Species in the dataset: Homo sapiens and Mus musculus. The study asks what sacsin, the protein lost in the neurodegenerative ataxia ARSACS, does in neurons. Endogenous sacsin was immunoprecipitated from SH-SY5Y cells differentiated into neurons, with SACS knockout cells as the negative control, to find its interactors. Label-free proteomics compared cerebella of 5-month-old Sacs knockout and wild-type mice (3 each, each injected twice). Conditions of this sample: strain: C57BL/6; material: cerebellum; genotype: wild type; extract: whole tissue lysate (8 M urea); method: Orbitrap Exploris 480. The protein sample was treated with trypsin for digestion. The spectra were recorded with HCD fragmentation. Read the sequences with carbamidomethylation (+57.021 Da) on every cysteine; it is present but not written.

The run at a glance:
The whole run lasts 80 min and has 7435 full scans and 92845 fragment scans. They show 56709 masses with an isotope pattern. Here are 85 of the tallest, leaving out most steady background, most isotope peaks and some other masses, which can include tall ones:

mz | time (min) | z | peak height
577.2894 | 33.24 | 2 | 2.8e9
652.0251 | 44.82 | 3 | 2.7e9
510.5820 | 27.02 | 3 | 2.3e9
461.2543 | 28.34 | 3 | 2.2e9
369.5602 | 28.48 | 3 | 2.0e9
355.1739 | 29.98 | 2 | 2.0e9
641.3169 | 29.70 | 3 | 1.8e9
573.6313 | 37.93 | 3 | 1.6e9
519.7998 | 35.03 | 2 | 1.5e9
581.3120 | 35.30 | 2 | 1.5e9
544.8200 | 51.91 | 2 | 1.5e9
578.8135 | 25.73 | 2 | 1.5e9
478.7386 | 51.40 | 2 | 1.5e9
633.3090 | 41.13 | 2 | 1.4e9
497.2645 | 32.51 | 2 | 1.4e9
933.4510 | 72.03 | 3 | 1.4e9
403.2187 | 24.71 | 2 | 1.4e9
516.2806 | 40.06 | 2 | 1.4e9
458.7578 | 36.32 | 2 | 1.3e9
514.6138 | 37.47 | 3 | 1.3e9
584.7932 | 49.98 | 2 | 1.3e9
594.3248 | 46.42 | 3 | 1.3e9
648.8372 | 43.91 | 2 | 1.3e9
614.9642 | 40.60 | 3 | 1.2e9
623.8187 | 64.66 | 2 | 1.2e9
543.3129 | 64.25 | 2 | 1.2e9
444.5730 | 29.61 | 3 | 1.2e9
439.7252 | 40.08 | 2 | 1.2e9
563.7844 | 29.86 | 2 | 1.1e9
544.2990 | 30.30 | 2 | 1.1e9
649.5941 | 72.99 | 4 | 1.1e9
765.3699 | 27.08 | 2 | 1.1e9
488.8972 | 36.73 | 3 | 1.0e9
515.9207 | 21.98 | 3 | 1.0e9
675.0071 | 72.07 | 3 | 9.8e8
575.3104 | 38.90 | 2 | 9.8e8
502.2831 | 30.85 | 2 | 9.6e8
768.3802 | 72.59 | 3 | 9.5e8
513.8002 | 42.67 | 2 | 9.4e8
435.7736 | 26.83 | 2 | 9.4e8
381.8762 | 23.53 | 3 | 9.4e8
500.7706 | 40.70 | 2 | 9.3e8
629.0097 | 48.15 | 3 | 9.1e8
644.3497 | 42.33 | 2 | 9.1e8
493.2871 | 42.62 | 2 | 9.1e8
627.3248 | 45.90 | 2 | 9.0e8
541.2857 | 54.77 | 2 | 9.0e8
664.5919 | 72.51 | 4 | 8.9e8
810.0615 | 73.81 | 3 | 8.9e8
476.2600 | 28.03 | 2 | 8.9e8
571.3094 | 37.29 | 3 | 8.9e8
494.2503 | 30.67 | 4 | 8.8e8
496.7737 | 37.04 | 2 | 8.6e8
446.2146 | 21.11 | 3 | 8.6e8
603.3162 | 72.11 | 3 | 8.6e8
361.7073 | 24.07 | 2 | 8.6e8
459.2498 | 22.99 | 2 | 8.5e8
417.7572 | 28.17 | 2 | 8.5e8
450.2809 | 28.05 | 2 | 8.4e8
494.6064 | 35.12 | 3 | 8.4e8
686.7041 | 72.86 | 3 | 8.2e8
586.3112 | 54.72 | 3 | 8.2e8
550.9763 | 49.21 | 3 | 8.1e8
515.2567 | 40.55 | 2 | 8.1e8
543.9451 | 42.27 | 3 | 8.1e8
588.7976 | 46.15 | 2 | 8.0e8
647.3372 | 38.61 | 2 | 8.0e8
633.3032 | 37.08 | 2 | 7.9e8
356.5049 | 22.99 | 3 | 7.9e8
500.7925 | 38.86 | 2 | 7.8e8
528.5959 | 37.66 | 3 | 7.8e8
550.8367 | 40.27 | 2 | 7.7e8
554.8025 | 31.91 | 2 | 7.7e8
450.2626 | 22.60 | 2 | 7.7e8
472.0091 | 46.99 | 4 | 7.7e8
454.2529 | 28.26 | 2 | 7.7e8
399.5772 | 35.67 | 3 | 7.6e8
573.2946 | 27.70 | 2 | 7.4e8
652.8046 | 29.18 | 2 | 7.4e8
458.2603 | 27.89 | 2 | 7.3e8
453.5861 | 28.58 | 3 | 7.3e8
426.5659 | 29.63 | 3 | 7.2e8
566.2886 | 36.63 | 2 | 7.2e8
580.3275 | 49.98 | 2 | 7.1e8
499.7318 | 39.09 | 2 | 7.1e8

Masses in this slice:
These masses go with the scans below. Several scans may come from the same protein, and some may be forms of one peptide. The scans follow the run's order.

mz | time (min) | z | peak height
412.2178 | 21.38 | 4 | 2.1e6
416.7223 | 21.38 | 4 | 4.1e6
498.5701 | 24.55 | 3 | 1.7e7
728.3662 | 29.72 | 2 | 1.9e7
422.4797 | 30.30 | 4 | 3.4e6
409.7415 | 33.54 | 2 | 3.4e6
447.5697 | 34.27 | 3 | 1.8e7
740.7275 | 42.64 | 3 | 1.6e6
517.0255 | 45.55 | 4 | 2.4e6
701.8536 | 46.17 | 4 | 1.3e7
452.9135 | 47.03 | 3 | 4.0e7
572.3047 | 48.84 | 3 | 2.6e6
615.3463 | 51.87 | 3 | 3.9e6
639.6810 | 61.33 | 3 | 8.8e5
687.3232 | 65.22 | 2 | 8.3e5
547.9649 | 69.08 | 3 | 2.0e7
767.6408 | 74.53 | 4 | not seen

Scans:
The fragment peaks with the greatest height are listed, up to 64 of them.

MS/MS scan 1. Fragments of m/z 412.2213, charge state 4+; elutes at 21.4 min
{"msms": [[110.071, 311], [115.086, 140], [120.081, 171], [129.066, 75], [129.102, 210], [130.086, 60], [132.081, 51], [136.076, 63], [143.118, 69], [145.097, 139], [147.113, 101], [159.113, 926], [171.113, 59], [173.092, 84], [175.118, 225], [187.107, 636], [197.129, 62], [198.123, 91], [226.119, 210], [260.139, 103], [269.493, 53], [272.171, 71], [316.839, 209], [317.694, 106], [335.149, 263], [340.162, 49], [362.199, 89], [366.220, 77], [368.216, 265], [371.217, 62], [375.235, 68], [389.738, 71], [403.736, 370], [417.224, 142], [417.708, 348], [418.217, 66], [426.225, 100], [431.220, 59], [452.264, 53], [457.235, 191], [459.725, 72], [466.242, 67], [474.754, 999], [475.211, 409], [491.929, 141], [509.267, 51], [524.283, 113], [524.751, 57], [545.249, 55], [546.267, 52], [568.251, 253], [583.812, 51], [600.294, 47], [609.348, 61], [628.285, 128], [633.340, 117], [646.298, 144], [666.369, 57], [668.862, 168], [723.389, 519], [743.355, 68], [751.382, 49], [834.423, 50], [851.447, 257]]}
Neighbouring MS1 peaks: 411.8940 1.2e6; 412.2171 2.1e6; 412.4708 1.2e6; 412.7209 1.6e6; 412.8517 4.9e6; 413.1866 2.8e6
Annotation: imm(H) = 110.07 | a2 = 145.10 | b2 = 173.09 | y1 = 175.12 | b8^3 = 269.49 | y2 = 335.15 | b7^2 = 368.22 | b8^2 = 403.74 | b9^2 = 452.26 | y13^3 = 491.93 | y10^2 = 583.81 | y5-H2O = 628.29 | y11^2 = 633.34 | y5 = 646.30 | y12^2 = 668.86 | y6 = 743.36
Proposed peptides:
- ATHAVVRAPPES[Dehydrated]LCR | 0.50
- ATHAVVRAPPE[Dehydrated]SLCR | 0.40
Protein: N(G),N(G)-dimethylarginine dimethylaminohydrolase 1 (Ddah1, Q9CWS0)

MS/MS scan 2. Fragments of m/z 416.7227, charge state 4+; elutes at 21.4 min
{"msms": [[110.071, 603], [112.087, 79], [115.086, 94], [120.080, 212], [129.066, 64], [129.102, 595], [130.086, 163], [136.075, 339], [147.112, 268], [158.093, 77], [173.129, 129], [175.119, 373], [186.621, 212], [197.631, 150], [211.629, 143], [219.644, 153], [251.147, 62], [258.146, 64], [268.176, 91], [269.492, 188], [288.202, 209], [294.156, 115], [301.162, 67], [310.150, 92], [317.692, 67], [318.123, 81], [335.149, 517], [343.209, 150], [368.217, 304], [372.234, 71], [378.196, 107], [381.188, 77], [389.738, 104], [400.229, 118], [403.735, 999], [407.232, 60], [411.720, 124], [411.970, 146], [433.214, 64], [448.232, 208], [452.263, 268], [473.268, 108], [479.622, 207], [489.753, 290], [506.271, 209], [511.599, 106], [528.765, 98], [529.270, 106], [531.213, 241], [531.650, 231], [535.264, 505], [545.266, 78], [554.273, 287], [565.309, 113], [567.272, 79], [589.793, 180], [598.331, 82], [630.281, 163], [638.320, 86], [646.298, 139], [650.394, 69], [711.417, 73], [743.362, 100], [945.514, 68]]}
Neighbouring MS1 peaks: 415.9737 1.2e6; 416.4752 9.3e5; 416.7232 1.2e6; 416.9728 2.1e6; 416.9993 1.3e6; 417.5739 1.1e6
Annotation: imm(H) = 110.07 | imm(R-NH3) = 112.09 | y1-NH3 = 158.09 | y1 = 175.12 | b8^3 = 269.49 | b3 = 310.15 | y2-NH3 = 318.12 | y2 = 335.15 | b7^2 = 368.22 | b4 = 381.19 | b8^2 = 403.74 | y3 = 448.23 | b9^2 = 452.26 | y4 = 535.26 | b11^2 = 565.31 | y5-H2O = 646.30
Proposed peptides:
- ATHAVVRAPPESLCR | 0.99
Protein: N(G),N(G)-dimethylarginine dimethylaminohydrolase 1 (Ddah1, Q9CWS0)

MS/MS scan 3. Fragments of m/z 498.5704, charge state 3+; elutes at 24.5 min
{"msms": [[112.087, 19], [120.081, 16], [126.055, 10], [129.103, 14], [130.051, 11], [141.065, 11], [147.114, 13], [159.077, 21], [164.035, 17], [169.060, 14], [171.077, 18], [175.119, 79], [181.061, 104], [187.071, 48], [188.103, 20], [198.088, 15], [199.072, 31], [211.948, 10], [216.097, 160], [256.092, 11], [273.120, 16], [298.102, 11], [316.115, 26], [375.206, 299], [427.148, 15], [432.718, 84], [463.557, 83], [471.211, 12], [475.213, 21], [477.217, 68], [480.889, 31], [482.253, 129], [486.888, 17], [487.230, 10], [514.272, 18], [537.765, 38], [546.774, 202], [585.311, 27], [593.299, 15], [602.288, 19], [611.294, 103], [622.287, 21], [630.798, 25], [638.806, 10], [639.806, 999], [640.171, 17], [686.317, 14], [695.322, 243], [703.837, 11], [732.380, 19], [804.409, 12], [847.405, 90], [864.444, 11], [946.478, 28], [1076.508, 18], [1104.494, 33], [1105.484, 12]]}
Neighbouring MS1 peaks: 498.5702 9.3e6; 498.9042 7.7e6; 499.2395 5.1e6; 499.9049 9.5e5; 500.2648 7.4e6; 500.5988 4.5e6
Annotation: imm(R-NH3) = 112.09 | imm(F) = 120.08 | internal GE-CO = 159.08 | internal GE-H2O = 169.06 | y1 = 175.12 | internal GE = 187.07 | y3^2 = 188.10 | b2-H2O = 198.09 | b2-NH3 = 199.07 | b2 = 216.10 | b3-NH3 = 256.09 | b3 = 273.12 | internal GEE-H2O = 298.10 | internal GEE = 316.12 | y7^2 = 432.72 | y8^2 = 482.25 | y4-NH3 = 514.27 | y9-H2O^2 = 537.77 | y9^2 = 546.77 | y5-NH3 = 585.31 | y10-H2O^2 = 602.29 | y10^2 = 611.29 | y11-H2O^2 = 630.80 | y11^2 = 639.81 | y12-NH3^2 = 695.32 | y12^2 = 703.84 | y6-NH3 = 732.38 | y7-NH3 = 847.41 | y7 = 864.44 | y8-NH3 = 946.48
Proposed peptides:
- SQGEEVDFARAER | 0.99
Protein: N(G),N(G)-dimethylarginine dimethylaminohydrolase 1 (Ddah1, Q9CWS0)

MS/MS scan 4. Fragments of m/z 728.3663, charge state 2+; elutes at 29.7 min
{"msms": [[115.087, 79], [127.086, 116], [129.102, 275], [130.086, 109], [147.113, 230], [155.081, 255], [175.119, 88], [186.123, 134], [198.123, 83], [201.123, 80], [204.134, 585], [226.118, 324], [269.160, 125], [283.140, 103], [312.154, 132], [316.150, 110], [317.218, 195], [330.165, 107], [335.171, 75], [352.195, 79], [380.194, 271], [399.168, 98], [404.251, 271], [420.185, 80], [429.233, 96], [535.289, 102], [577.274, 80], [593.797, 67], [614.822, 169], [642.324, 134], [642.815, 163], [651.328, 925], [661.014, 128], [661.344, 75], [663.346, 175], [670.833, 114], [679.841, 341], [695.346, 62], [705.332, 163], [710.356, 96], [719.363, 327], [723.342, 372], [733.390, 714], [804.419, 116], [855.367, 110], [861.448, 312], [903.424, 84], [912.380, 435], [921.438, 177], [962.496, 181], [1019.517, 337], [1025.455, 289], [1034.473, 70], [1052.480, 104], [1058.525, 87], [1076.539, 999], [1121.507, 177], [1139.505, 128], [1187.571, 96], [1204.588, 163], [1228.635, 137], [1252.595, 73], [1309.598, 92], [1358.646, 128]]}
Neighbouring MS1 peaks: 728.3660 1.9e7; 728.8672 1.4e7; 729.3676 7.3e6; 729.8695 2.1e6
Annotation: a2 = 127.09 | y1-H2O = 129.10 | y1-NH3 = 130.09 | y1 = 147.11 | b2 = 155.08 | y2-H2O = 186.12 | internal PQ-CO = 198.12 | internal SL = 201.12 | y2 = 204.13 | internal PQ = 226.12 | internal GPQ = 283.14 | y3 = 317.22 | a4 = 352.20 | b4 = 380.19 | y4 = 404.25 | b5-NH3 = 420.19 | y5 = 535.29 | b7-H2O = 577.27 | y13-H2O^2 = 593.80 | y14-H2O^2 = 642.32 | y14-NH3^2 = 642.82 | y14^2 = 651.33 | y15-H2O^2 = 670.83 | y15^2 = 679.84 | a9 = 695.35 | b9-H2O = 705.33 | prec-H2O^2 = 719.36 | b9 = 723.34 | y7 = 733.39 | y8 = 804.42 | y9 = 861.45 | b11-H2O = 903.42 | b11 = 921.44 | y10 = 962.50 | y11 = 1019.52 | b12-H2O = 1034.47 | b12 = 1052.48 | y12-H2O = 1058.53 | y12 = 1076.54 | b13-H2O = 1121.51 | b13 = 1139.51 | y13-NH3 = 1187.57 | y13 = 1204.59 | b14 = 1252.60
Proposed peptides:
- PGPQGGTGAPTMSLGK | 0.99
Protein: Cdc42 effector protein 1 (Cdc42ep1, Q91W92)

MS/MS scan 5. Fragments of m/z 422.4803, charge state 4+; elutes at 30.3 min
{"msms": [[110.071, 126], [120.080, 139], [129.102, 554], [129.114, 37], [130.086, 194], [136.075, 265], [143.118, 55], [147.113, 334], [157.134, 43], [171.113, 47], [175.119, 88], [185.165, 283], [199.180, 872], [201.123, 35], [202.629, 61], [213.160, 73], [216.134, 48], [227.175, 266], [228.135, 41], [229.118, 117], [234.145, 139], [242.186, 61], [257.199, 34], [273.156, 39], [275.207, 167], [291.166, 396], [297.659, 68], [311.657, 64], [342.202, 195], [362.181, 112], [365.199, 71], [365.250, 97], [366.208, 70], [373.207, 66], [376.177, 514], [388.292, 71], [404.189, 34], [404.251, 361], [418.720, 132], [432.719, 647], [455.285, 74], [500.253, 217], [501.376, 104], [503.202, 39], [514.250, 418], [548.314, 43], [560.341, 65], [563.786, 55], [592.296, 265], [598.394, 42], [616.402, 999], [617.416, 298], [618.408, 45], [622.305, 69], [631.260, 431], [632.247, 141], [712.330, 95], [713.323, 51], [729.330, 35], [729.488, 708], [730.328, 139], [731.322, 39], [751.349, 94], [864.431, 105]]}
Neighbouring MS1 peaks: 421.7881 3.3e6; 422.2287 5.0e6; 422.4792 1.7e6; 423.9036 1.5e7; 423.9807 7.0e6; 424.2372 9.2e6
Annotation: imm(H) = 110.07 | y1-H2O = 129.10 | imm(R) = 129.11 | y1-NH3 = 130.09 | imm(Y) = 136.08 | y1 = 147.11 | y4^2 = 202.63 | y2-H2O = 216.13 | y2 = 234.15 | y3-H2O = 273.16 | y3 = 291.17 | b5^2 = 311.66 | b6^2 = 376.18 | y4 = 404.25 | b7^2 = 432.72 | b8^2 = 514.25 | y6 = 560.34 | b9^2 = 563.79 | b10^2 = 592.30 | b5 = 622.31 | b6 = 751.35 | b7 = 864.43
Proposed peptides:
- AERQHELYVGVLGSK via the M+1 peak | 0.99
Protein: N(G),N(G)-dimethylarginine dimethylaminohydrolase 1 (Ddah1, Q9CWS0)

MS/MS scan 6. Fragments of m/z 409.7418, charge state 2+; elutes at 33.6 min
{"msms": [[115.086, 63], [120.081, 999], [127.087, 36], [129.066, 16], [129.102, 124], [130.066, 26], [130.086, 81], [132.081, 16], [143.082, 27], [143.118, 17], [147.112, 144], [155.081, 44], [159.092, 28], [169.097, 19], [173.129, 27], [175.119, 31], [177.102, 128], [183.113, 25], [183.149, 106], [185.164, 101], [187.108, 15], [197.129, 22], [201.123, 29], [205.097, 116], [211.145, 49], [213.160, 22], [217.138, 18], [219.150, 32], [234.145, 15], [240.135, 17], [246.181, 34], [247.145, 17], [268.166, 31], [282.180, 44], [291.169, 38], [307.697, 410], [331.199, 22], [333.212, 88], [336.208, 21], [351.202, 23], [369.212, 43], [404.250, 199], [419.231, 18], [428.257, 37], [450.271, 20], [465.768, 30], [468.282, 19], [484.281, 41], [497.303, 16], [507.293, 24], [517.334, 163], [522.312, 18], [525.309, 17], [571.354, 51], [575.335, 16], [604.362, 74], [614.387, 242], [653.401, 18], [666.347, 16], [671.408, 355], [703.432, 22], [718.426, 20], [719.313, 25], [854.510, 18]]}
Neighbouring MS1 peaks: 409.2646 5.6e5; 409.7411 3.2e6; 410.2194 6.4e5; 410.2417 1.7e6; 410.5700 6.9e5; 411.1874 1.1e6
Annotation: imm(F) = 120.08 | internal GP-CO = 127.09 | y1-H2O = 129.10 | y1-NH3 = 130.09 | y1 = 147.11 | internal GP = 155.08 | internal SV-H2O = 169.10 | a2 = 177.10 | internal PL-CO = 183.15 | internal SV = 187.11 | b2 = 205.10 | internal PL = 211.15 | y2 = 246.18 | internal GPL = 268.17 | internal PLA = 282.18 | y6^2 = 307.70 | y3 = 333.21 | y7^2 = 336.21 | internal PLAS = 369.21 | y4 = 404.25 | internal PLASV = 468.28 | y5 = 517.33 | y6 = 614.39 | y7-H2O = 653.40 | y7 = 671.41
Proposed peptides:
- FGPLASVK | 0.95
Protein: U2 snRNP-associated SURP motif-containing protein (U2surp, Q6NV83)

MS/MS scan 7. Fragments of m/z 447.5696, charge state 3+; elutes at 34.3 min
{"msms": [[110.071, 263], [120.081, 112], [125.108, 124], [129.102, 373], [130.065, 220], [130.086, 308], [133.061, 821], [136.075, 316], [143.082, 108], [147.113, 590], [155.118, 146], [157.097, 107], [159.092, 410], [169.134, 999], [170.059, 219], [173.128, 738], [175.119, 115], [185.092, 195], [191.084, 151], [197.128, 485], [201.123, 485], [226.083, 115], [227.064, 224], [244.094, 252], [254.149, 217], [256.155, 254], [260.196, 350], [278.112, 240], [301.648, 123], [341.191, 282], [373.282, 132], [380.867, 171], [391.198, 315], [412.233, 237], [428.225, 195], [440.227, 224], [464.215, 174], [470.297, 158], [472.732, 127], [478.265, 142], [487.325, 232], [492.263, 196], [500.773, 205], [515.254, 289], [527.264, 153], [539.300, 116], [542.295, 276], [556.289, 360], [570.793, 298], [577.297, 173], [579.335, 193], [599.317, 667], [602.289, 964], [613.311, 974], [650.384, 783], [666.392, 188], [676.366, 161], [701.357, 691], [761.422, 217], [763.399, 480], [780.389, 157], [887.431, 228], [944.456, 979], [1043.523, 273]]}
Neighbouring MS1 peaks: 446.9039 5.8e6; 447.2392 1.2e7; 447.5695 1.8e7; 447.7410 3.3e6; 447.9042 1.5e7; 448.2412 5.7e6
Annotation: imm(H) = 110.07 | y1-H2O = 129.10 | y1-NH3 = 130.09 | y1 = 147.11 | imm(W) = 159.09 | a2 = 173.13 | b2 = 201.12 | internal PVG = 254.15 | y6^2 = 301.65 | y3 = 341.19 | y11^3 = 380.87 | y4 = 428.23 | internal PVGW = 440.23 | y9-NH3^2 = 464.22 | y9^2 = 472.73 | y5 = 515.25 | internal PVGWV = 539.30 | y11^2 = 570.79 | y6 = 602.29 | y7 = 701.36 | y8 = 887.43 | y9 = 944.46 | y10 = 1043.52
Proposed peptides:
- LSPVGWVSSSHGK | 0.99
Protein: Cdc42 effector protein 1 (Cdc42ep1, Q91W92)

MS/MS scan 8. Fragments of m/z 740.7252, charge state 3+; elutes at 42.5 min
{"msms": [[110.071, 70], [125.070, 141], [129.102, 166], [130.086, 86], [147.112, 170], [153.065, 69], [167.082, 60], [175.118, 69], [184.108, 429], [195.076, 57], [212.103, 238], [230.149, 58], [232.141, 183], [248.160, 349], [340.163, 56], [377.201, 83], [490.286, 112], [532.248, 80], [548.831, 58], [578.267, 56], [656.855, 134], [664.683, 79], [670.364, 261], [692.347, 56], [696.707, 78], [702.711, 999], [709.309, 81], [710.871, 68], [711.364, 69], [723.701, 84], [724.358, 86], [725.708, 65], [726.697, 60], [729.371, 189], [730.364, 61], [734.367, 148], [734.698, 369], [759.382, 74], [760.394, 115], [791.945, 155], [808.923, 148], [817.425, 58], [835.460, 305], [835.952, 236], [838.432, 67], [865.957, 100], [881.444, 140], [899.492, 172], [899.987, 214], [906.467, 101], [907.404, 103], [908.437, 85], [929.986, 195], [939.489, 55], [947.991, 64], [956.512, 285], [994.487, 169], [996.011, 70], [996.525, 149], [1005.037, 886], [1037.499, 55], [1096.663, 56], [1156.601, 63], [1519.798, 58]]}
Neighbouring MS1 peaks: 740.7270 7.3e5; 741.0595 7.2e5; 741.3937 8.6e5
Annotation: y1-H2O = 129.10 | y1-NH3 = 130.09 | y1 = 147.11 | a2 = 184.11 | b2-NH3 = 195.08 | b2 = 212.10 | y2-H2O = 230.15 | y2 = 248.16 | internal PNQ = 340.16 | y3 = 377.20 | y4 = 490.29 | y10^2 = 548.83 | y18^3 = 670.36 | y19^3 = 702.71 | y14^2 = 791.95 | y15^2 = 835.46 | y16^2 = 899.49 | y16^2+i = 899.99 | y17-NH3^2 = 947.99 | y17^2 = 956.51 | y18-NH3^2 = 996.53 | y18^2 = 1005.04 | y10 = 1096.66
Proposed peptides:
- NPPNQSSNERPPSLLVIETK | 0.99
Protein: U2 snRNP-associated SURP motif-containing protein (U2surp, Q6NV83)

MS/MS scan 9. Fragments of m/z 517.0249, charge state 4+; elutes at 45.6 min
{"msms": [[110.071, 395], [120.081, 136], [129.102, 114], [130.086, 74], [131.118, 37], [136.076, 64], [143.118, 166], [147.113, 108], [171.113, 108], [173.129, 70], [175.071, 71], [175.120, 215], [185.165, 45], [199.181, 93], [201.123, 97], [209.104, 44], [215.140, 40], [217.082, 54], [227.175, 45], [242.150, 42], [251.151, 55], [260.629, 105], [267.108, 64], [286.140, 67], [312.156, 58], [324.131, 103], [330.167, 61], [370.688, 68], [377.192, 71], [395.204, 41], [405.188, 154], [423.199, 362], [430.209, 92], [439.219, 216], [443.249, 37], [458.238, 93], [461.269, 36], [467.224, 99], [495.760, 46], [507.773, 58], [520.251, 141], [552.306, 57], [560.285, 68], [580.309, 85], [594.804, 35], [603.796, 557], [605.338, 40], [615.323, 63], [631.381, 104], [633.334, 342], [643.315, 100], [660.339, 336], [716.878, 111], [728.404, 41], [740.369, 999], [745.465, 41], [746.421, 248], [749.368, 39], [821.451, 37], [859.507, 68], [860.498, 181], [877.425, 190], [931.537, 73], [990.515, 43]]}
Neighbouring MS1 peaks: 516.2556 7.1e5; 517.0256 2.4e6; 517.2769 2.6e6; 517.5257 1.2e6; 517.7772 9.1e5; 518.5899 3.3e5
Annotation: imm(H) = 110.07 | internal IS-CO = 173.13 | y1 = 175.12 | internal IL-CO = 199.18 | internal IS = 201.12 | internal SE = 217.08 | internal IL = 227.18 | internal IH = 251.15 | b5^2 = 260.63 | b2 = 267.11 | internal ISE-H2O = 312.16 | b3 = 324.13 | internal ISE = 330.17 | y7^2 = 370.69 | a4 = 395.20 | b4-H2O = 405.19 | b4 = 423.20 | y8-H2O^2 = 430.21 | y8^2 = 439.22 | internal LISE = 443.25 | y4 = 458.24 | internal SEIH = 467.22 | y9^2 = 495.76 | b5 = 520.25 | y10^2 = 560.29 | y11^2 = 603.80 | a6 = 605.34 | b6-H2O = 615.32 | b6 = 633.33 | y6 = 643.32 | y12^2 = 660.34 | y13^2 = 716.88 | b7-H2O = 728.40 | y7 = 740.37 | b7 = 746.42 | b8 = 859.51 | y8 = 877.43 | y9 = 990.52
Proposed peptides:
- EHGVPILISEIHPGQPADR | 0.99
Protein: Golgi-associated PDZ and coiled-coil motif-containing protein (GOPC, Q9HD26, Homo sapiens)

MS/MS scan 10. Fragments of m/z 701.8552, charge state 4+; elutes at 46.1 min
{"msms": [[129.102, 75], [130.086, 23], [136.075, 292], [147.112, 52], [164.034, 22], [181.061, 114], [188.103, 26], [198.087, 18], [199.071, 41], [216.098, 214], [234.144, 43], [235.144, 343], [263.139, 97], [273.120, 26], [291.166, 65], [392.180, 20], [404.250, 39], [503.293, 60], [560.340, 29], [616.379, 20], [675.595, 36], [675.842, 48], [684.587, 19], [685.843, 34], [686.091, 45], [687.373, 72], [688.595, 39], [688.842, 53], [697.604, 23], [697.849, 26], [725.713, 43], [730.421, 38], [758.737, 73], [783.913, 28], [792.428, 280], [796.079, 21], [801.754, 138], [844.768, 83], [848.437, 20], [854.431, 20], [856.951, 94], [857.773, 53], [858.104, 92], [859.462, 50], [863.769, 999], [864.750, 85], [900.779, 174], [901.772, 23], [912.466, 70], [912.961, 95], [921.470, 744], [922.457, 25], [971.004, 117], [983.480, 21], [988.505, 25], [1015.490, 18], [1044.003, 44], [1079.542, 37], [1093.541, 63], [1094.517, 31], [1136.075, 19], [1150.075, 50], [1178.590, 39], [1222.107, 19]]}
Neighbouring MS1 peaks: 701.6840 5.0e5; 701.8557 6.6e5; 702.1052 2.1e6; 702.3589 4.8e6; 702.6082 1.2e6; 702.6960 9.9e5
Annotation: y1-H2O = 129.10 | y1-NH3 = 130.09 | imm(Y) = 136.08 | y1 = 147.11 | a2 = 188.10 | b2-H2O = 198.09 | b2-NH3 = 199.07 | b2 = 216.10 | y2 = 234.14 | b3 = 273.12 | y3 = 291.17 | y4 = 404.25 | y6 = 560.34 | y18^3 = 687.37 | prec-NH3^4 = 697.60 | prec-NH3^4+i = 697.85 | y19^3 = 725.71 | y20^3 = 758.74 | y21^3 = 801.75 | y22^3 = 844.77 | y23^3 = 863.77
Proposed peptides:
- SQGEEVDFARAERQHELYVGVLGSK | 0.90
Protein: N(G),N(G)-dimethylarginine dimethylaminohydrolase 1 (Ddah1, Q9CWS0)
Another precursor seems to contribute: YVEEPRTQLEENISQLR [z=3] - b2 = 263.14 | b3 = 392.18 | y4 = 503.29 | y5 = 616.38 | y6 = 730.42 | y7 = 859.46 | y8 = 988.51

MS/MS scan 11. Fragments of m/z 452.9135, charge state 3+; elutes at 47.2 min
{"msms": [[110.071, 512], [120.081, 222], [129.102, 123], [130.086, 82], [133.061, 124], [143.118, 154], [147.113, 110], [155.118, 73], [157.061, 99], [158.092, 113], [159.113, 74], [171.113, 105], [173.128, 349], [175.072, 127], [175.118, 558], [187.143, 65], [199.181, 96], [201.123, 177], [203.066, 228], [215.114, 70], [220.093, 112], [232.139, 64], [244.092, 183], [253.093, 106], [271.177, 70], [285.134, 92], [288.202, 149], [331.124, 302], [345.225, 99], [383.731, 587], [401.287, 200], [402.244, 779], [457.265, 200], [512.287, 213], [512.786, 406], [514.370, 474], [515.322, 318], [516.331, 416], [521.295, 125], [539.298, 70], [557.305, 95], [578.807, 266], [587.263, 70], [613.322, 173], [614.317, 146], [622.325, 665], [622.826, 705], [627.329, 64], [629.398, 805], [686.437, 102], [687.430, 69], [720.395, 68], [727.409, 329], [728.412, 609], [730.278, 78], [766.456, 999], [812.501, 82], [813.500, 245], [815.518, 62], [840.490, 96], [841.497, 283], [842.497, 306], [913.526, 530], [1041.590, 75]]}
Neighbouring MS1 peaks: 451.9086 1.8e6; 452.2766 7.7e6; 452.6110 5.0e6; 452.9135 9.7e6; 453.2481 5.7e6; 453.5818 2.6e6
Annotation: imm(H) = 110.07 | imm(F) = 120.08 | y1-NH3 = 158.09 | a2 = 173.13 | internal SD-CO = 175.07 | y1 = 175.12 | b2 = 201.12 | internal SD = 203.07 | internal DQ = 244.09 | internal HD = 253.09 | y2-NH3 = 271.18 | internal FH = 285.13 | y2 = 288.20 | internal SDQ = 331.12 | y6^2 = 383.73 | y3 = 401.29 | y7^2 = 457.27 | y8-H2O^2 = 512.29 | y8-NH3^2 = 512.79 | y4 = 514.37 | y8^2 = 521.30 | y9^2 = 578.81 | y10-H2O^2 = 613.32 | y10^2 = 622.33 | y10^2+i = 622.83 | y5 = 629.40 | y6 = 766.46 | y7 = 913.53 | y8 = 1041.59
Proposed peptides:
- LSDQFHDILIR | 0.99
Protein: Programmed cell death protein 6 (Pdcd6, P12815)
Another precursor seems to contribute: IRGETLGIIGLGR [z=3] - y2 = 232.14 | y3 = 345.23 | y4 = 402.24 | b5 = 557.31 | b7 = 727.41 | b8 = 840.49

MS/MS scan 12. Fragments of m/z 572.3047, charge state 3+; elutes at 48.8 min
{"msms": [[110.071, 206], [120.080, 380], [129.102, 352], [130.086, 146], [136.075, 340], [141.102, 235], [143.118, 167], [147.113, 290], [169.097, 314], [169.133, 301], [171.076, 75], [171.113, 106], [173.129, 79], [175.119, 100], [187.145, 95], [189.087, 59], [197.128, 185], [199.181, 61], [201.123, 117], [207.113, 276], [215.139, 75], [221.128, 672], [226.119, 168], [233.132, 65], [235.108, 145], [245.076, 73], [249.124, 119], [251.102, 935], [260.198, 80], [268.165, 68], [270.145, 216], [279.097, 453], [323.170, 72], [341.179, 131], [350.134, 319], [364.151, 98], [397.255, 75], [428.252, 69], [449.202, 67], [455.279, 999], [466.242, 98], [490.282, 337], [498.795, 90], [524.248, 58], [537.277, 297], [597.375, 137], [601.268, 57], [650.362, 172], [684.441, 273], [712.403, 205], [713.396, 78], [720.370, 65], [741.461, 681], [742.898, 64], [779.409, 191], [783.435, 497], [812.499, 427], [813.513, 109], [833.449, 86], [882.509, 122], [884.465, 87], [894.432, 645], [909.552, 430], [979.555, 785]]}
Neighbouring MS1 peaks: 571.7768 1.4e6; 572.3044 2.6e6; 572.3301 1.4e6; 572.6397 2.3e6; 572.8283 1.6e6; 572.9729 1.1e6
Annotation: imm(H) = 110.07 | y1-H2O = 129.10 | y1-NH3 = 130.09 | imm(Y) = 136.08 | y1 = 147.11 | a2 = 251.10 | y2 = 260.20 | internal PVA = 268.17 | b2 = 279.10 | b3 = 350.13 | y3 = 397.26 | b4 = 449.20 | y9^2 = 490.28 | y5 = 597.38 | y6 = 712.40 | y7 = 783.44 | y8 = 882.51 | y9 = 979.56
Proposed peptides:
- DYAVSTVPVADSLHLK | 0.99
Protein: N(G),N(G)-dimethylarginine dimethylaminohydrolase 1 (Ddah1, Q9CWS0)
Another precursor seems to contribute: TFDEIASGFR [z=2] - y1 = 175.12 | b2 = 249.12 | b3 = 364.15 | y4 = 466.24 | y5 = 537.28 | y6 = 650.36 | y7 = 779.41 | y8 = 894.43

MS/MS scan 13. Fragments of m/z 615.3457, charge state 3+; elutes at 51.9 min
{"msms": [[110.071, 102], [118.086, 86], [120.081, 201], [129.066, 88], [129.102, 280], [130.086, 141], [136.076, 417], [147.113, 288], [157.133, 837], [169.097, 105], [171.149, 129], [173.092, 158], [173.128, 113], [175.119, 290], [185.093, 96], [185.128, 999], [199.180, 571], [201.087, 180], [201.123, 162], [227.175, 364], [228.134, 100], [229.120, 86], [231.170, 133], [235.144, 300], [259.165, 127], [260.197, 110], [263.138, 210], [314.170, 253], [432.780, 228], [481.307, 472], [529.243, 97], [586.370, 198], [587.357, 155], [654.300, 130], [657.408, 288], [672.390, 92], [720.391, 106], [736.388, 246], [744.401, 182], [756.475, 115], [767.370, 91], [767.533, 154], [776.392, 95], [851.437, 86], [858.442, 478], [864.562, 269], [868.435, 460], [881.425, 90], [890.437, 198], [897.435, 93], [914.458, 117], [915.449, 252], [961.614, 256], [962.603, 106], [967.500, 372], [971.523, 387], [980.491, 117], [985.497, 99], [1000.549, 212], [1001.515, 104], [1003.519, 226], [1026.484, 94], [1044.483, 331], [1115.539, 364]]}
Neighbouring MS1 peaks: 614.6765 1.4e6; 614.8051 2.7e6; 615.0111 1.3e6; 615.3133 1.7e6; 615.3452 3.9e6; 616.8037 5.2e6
Annotation: y1-H2O = 129.10 | y1-NH3 = 130.09 | y1 = 147.11 | y2 = 260.20 | y8^2 = 432.78 | y9^2 = 481.31 | b6 = 529.24 | y8 = 864.56 | b10 = 881.43 | y9 = 961.61
Proposed peptides:
- MASPAAPSPAPPPISPIIK via the M+2 peak | 0.80
- other | 0.20
Protein: Cdc42 effector protein 1 (Cdc42ep1, Q91W92), if the peptide is right

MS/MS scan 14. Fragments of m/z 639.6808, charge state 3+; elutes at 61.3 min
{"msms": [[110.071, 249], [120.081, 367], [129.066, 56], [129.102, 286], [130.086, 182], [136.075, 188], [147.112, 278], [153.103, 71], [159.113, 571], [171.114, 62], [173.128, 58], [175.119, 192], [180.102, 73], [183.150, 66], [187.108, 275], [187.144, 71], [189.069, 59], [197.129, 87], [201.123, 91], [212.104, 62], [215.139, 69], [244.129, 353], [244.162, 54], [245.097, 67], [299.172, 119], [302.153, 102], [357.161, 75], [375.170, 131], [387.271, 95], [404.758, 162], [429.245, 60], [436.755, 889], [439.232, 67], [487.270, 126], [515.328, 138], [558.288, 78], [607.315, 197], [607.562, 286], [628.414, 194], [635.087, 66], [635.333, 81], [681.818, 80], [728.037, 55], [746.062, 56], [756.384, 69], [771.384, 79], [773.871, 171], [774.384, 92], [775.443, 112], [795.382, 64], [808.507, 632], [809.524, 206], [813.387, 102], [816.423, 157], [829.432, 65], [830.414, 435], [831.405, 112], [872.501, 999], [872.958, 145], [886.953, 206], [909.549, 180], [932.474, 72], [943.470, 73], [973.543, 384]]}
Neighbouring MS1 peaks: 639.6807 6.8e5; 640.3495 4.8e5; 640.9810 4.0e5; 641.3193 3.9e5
Annotation: internal AG = 129.07 | a2 = 159.11 | internal GI = 171.11 | y1 = 175.12 | b2 = 187.11 | internal IT-CO = 187.14 | internal GM = 189.07 | internal IT-H2O = 197.13 | internal IT = 215.14 | b3 = 244.13 | internal PM[Oxidation] = 245.10 | internal IAGG = 299.17 | internal GMI = 302.15 | b4-H2O = 357.16 | b4 = 375.17 | y3 = 387.27 | y7-CH4SO^2 = 404.76 | y7^2 = 436.76 | y8^2 = 487.27 | y4 = 515.33 | y5 = 628.41 | b9 = 774.38 | y6 = 775.44 | y7-CH4SO = 808.51 | b10-H2O = 813.39 | b10 = 831.41 | y7 = 872.50 | y8-CH4SO = 909.55 | y8 = 973.54
Proposed peptides:
- SVGMIAGGTGITPM[Oxidation]LQVIR | 0.99
Protein: NADH-cytochrome b5 reductase 3 (Cyb5r3, Q9DCN2)

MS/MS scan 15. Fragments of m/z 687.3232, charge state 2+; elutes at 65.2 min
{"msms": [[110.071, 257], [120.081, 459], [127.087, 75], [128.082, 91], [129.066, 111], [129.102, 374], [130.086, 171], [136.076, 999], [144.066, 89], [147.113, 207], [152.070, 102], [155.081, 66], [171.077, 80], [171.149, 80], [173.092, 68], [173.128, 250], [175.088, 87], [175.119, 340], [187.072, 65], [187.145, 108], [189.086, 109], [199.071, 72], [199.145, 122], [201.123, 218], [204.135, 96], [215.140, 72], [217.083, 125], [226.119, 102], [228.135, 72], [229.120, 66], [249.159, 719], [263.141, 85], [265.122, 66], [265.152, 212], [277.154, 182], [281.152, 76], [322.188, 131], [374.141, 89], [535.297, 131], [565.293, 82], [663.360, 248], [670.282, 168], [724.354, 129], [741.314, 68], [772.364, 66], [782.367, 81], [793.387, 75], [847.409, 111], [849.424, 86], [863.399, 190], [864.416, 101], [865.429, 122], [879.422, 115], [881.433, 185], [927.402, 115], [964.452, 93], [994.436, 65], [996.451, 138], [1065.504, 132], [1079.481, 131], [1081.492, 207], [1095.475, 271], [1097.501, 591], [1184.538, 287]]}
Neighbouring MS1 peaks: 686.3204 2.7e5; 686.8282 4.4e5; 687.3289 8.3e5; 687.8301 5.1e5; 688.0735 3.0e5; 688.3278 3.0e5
Annotation: imm(F) = 120.08 | imm(Y) = 136.08 | y1 = 175.12 | internal IT-CO = 187.15 | internal TD-CO = 189.09 | internal TD-H2O = 199.07 | internal IT = 215.14 | internal TD = 217.08 | a2 = 249.16 | b2 = 277.15 | y2 = 322.19 | y4 = 535.30 | y5 = 663.36 | y6 = 881.43 | y7 = 996.45 | y8-H2O = 1079.48 | y8 = 1097.50
Proposed peptides:
- YITDW[Dioxidation]QNVFR | 0.90
Protein: Programmed cell death protein 6 (Pdcd6, P12815)

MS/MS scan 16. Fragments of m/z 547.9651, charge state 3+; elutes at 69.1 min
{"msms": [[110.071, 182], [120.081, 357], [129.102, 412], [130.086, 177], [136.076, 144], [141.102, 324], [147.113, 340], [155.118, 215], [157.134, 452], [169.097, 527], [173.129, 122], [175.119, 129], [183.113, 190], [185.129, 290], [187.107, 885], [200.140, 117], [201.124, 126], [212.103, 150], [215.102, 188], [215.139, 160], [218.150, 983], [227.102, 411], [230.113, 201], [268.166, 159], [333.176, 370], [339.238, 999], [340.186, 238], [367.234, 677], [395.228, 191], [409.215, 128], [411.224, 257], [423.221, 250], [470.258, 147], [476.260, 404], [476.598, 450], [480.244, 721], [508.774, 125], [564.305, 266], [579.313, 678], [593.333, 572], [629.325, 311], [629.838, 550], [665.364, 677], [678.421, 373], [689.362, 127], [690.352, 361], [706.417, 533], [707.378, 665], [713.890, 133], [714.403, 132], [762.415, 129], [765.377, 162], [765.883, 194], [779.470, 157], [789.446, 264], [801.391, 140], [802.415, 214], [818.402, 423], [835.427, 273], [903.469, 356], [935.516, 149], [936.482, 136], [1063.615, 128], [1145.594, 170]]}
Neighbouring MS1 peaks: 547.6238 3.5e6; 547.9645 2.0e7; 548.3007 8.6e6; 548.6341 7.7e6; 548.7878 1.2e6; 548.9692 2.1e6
Annotation: imm(F) = 120.08 | y1-H2O = 129.10 | y1-NH3 = 130.09 | y1 = 147.11 | a2 = 157.13 | b2 = 185.13 | y2-H2O = 200.14 | y2-NH3 = 201.12 | internal TQ-H2O = 212.10 | internal LT = 215.14 | y2 = 218.15 | internal TQ = 230.11 | b3-H2O = 268.17 | y3 = 333.18 | b4-H2O = 367.23 | y7-H2O^2 = 409.22 | internal PE[Dehydrated]LT = 423.22 | y4 = 480.24 | y5 = 579.31 | b6 = 593.33 | y11^2 = 629.33 | a7 = 678.42 | y6-H2O = 689.36 | y6-NH3 = 690.35 | b7 = 706.42 | y6 = 707.38 | b8-H2O = 789.45 | y7-NH3 = 818.40 | y7 = 835.43 | b9 = 935.52 | y8 = 936.48
Proposed peptides:
- ALTVPE[Dehydrated]LTQQVFDAK | 0.70
- ALT[Dehydrated]VPELTQQVFDAK | 0.15
- other | 0.15
Protein: Tubulin beta-5 chain (Tubb5, P99024)

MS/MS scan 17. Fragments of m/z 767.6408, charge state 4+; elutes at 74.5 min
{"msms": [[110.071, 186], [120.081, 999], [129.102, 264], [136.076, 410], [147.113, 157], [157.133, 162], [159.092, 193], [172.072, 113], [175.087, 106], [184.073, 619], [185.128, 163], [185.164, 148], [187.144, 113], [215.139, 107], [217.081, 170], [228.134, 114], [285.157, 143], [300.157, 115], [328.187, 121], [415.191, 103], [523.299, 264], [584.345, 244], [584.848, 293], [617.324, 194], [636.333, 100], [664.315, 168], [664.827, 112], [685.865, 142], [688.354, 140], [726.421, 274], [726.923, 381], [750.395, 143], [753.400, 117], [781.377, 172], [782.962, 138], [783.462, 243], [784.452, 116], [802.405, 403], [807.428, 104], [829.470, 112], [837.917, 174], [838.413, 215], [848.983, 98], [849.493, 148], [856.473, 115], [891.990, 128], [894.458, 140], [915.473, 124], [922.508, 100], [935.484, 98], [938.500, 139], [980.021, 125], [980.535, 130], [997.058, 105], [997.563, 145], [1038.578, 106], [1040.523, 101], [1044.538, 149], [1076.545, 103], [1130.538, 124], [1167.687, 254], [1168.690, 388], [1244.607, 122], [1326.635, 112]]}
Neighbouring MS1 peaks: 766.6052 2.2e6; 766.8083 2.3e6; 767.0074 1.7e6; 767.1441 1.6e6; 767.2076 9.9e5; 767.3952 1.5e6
Annotation: imm(H) = 110.07 | imm(F) = 120.08 | y1-H2O = 129.10 | y1 = 147.11 | imm(W) = 159.09 | internal IGG = 228.13 | y5-H2O^2 = 300.16 | y5 = 617.32 | y6 = 688.35 | y7 = 802.41 | y8 = 915.47 | b20^2 = 1040.52 | b14-H2O = 1326.64
Proposed peptides:
- FWGPSGAESVIGGVHVWLAEAINALQDNK via the M+2 peak | 0.60
- LLGRSRPQLGRPMSSGAHGEEGSARM[Oxidation]WK | 0.10
- other | 0.30
Protein: Glypican-1 (Gpc1, Q9QZF2), if the peptide is right

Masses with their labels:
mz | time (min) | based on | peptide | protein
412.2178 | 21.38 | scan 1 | ATHAVVRAPPES[Dehydrated]LCR (site uncertain) | Ddah1
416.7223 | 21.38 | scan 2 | ATHAVVRAPPESLCR | Ddah1
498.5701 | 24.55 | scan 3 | SQGEEVDFARAER | Ddah1
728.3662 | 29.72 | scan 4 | PGPQGGTGAPTMSLGK | Cdc42ep1
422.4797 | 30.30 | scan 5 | AERQHELYVGVLGSK via the M+1 peak | Ddah1
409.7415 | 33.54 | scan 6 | FGPLASVK | U2surp
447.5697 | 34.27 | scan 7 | LSPVGWVSSSHGK | Cdc42ep1
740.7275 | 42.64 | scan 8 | NPPNQSSNERPPSLLVIETK | U2surp
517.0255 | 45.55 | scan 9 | EHGVPILISEIHPGQPADR | GOPC
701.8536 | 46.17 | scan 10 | SQGEEVDFARAERQHELYVGVLGSK | Ddah1
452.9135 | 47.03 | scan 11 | LSDQFHDILIR | Pdcd6
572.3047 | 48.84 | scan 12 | DYAVSTVPVADSLHLK | Ddah1
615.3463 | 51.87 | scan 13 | MASPAAPSPAPPPISPIIK via the M+2 peak (uncertain) | Cdc42ep1, if the peptide is right
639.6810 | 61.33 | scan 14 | SVGMIAGGTGITPM[Oxidation]LQVIR | Cyb5r3
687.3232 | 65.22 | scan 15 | YITDW[Dioxidation]QNVFR | Pdcd6
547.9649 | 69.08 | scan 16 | ALTVPE[Dehydrated]LTQQVFDAK (site uncertain) | Tubb5
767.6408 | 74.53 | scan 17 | FWGPSGAESVIGGVHVWLAEAINALQDNK via the M+2 peak (uncertain) | Gpc1, if the peptide is right

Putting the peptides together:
- Scans 1, 2, 3, 5, 10 and 12: 5 peptides of N(G),N(G)-dimethylarginine dimethylaminohydrolase 1 (Ddah1, Q9CWS0). These scans cover residues 13-27, 33-57 and 160-175 of its 285 residues.
- Scans 4 and 7: 2 peptides of Cdc42 effector protein 1 (Cdc42ep1, Q91W92). These scans cover residues 2-30 of its 409 residues. Scan 13 may belong here too.
- Scans 6 and 8: 2 peptides of U2 snRNP-associated SURP motif-containing protein (U2surp, Q6NV83). These scans cover residues 169-188 and 297-304 of its 1029 residues.
- Scans 11 and 15: 2 peptides of Programmed cell death protein 6 (Pdcd6, P12815). These scans cover residues 91-100 and 126-136 of its 191 residues.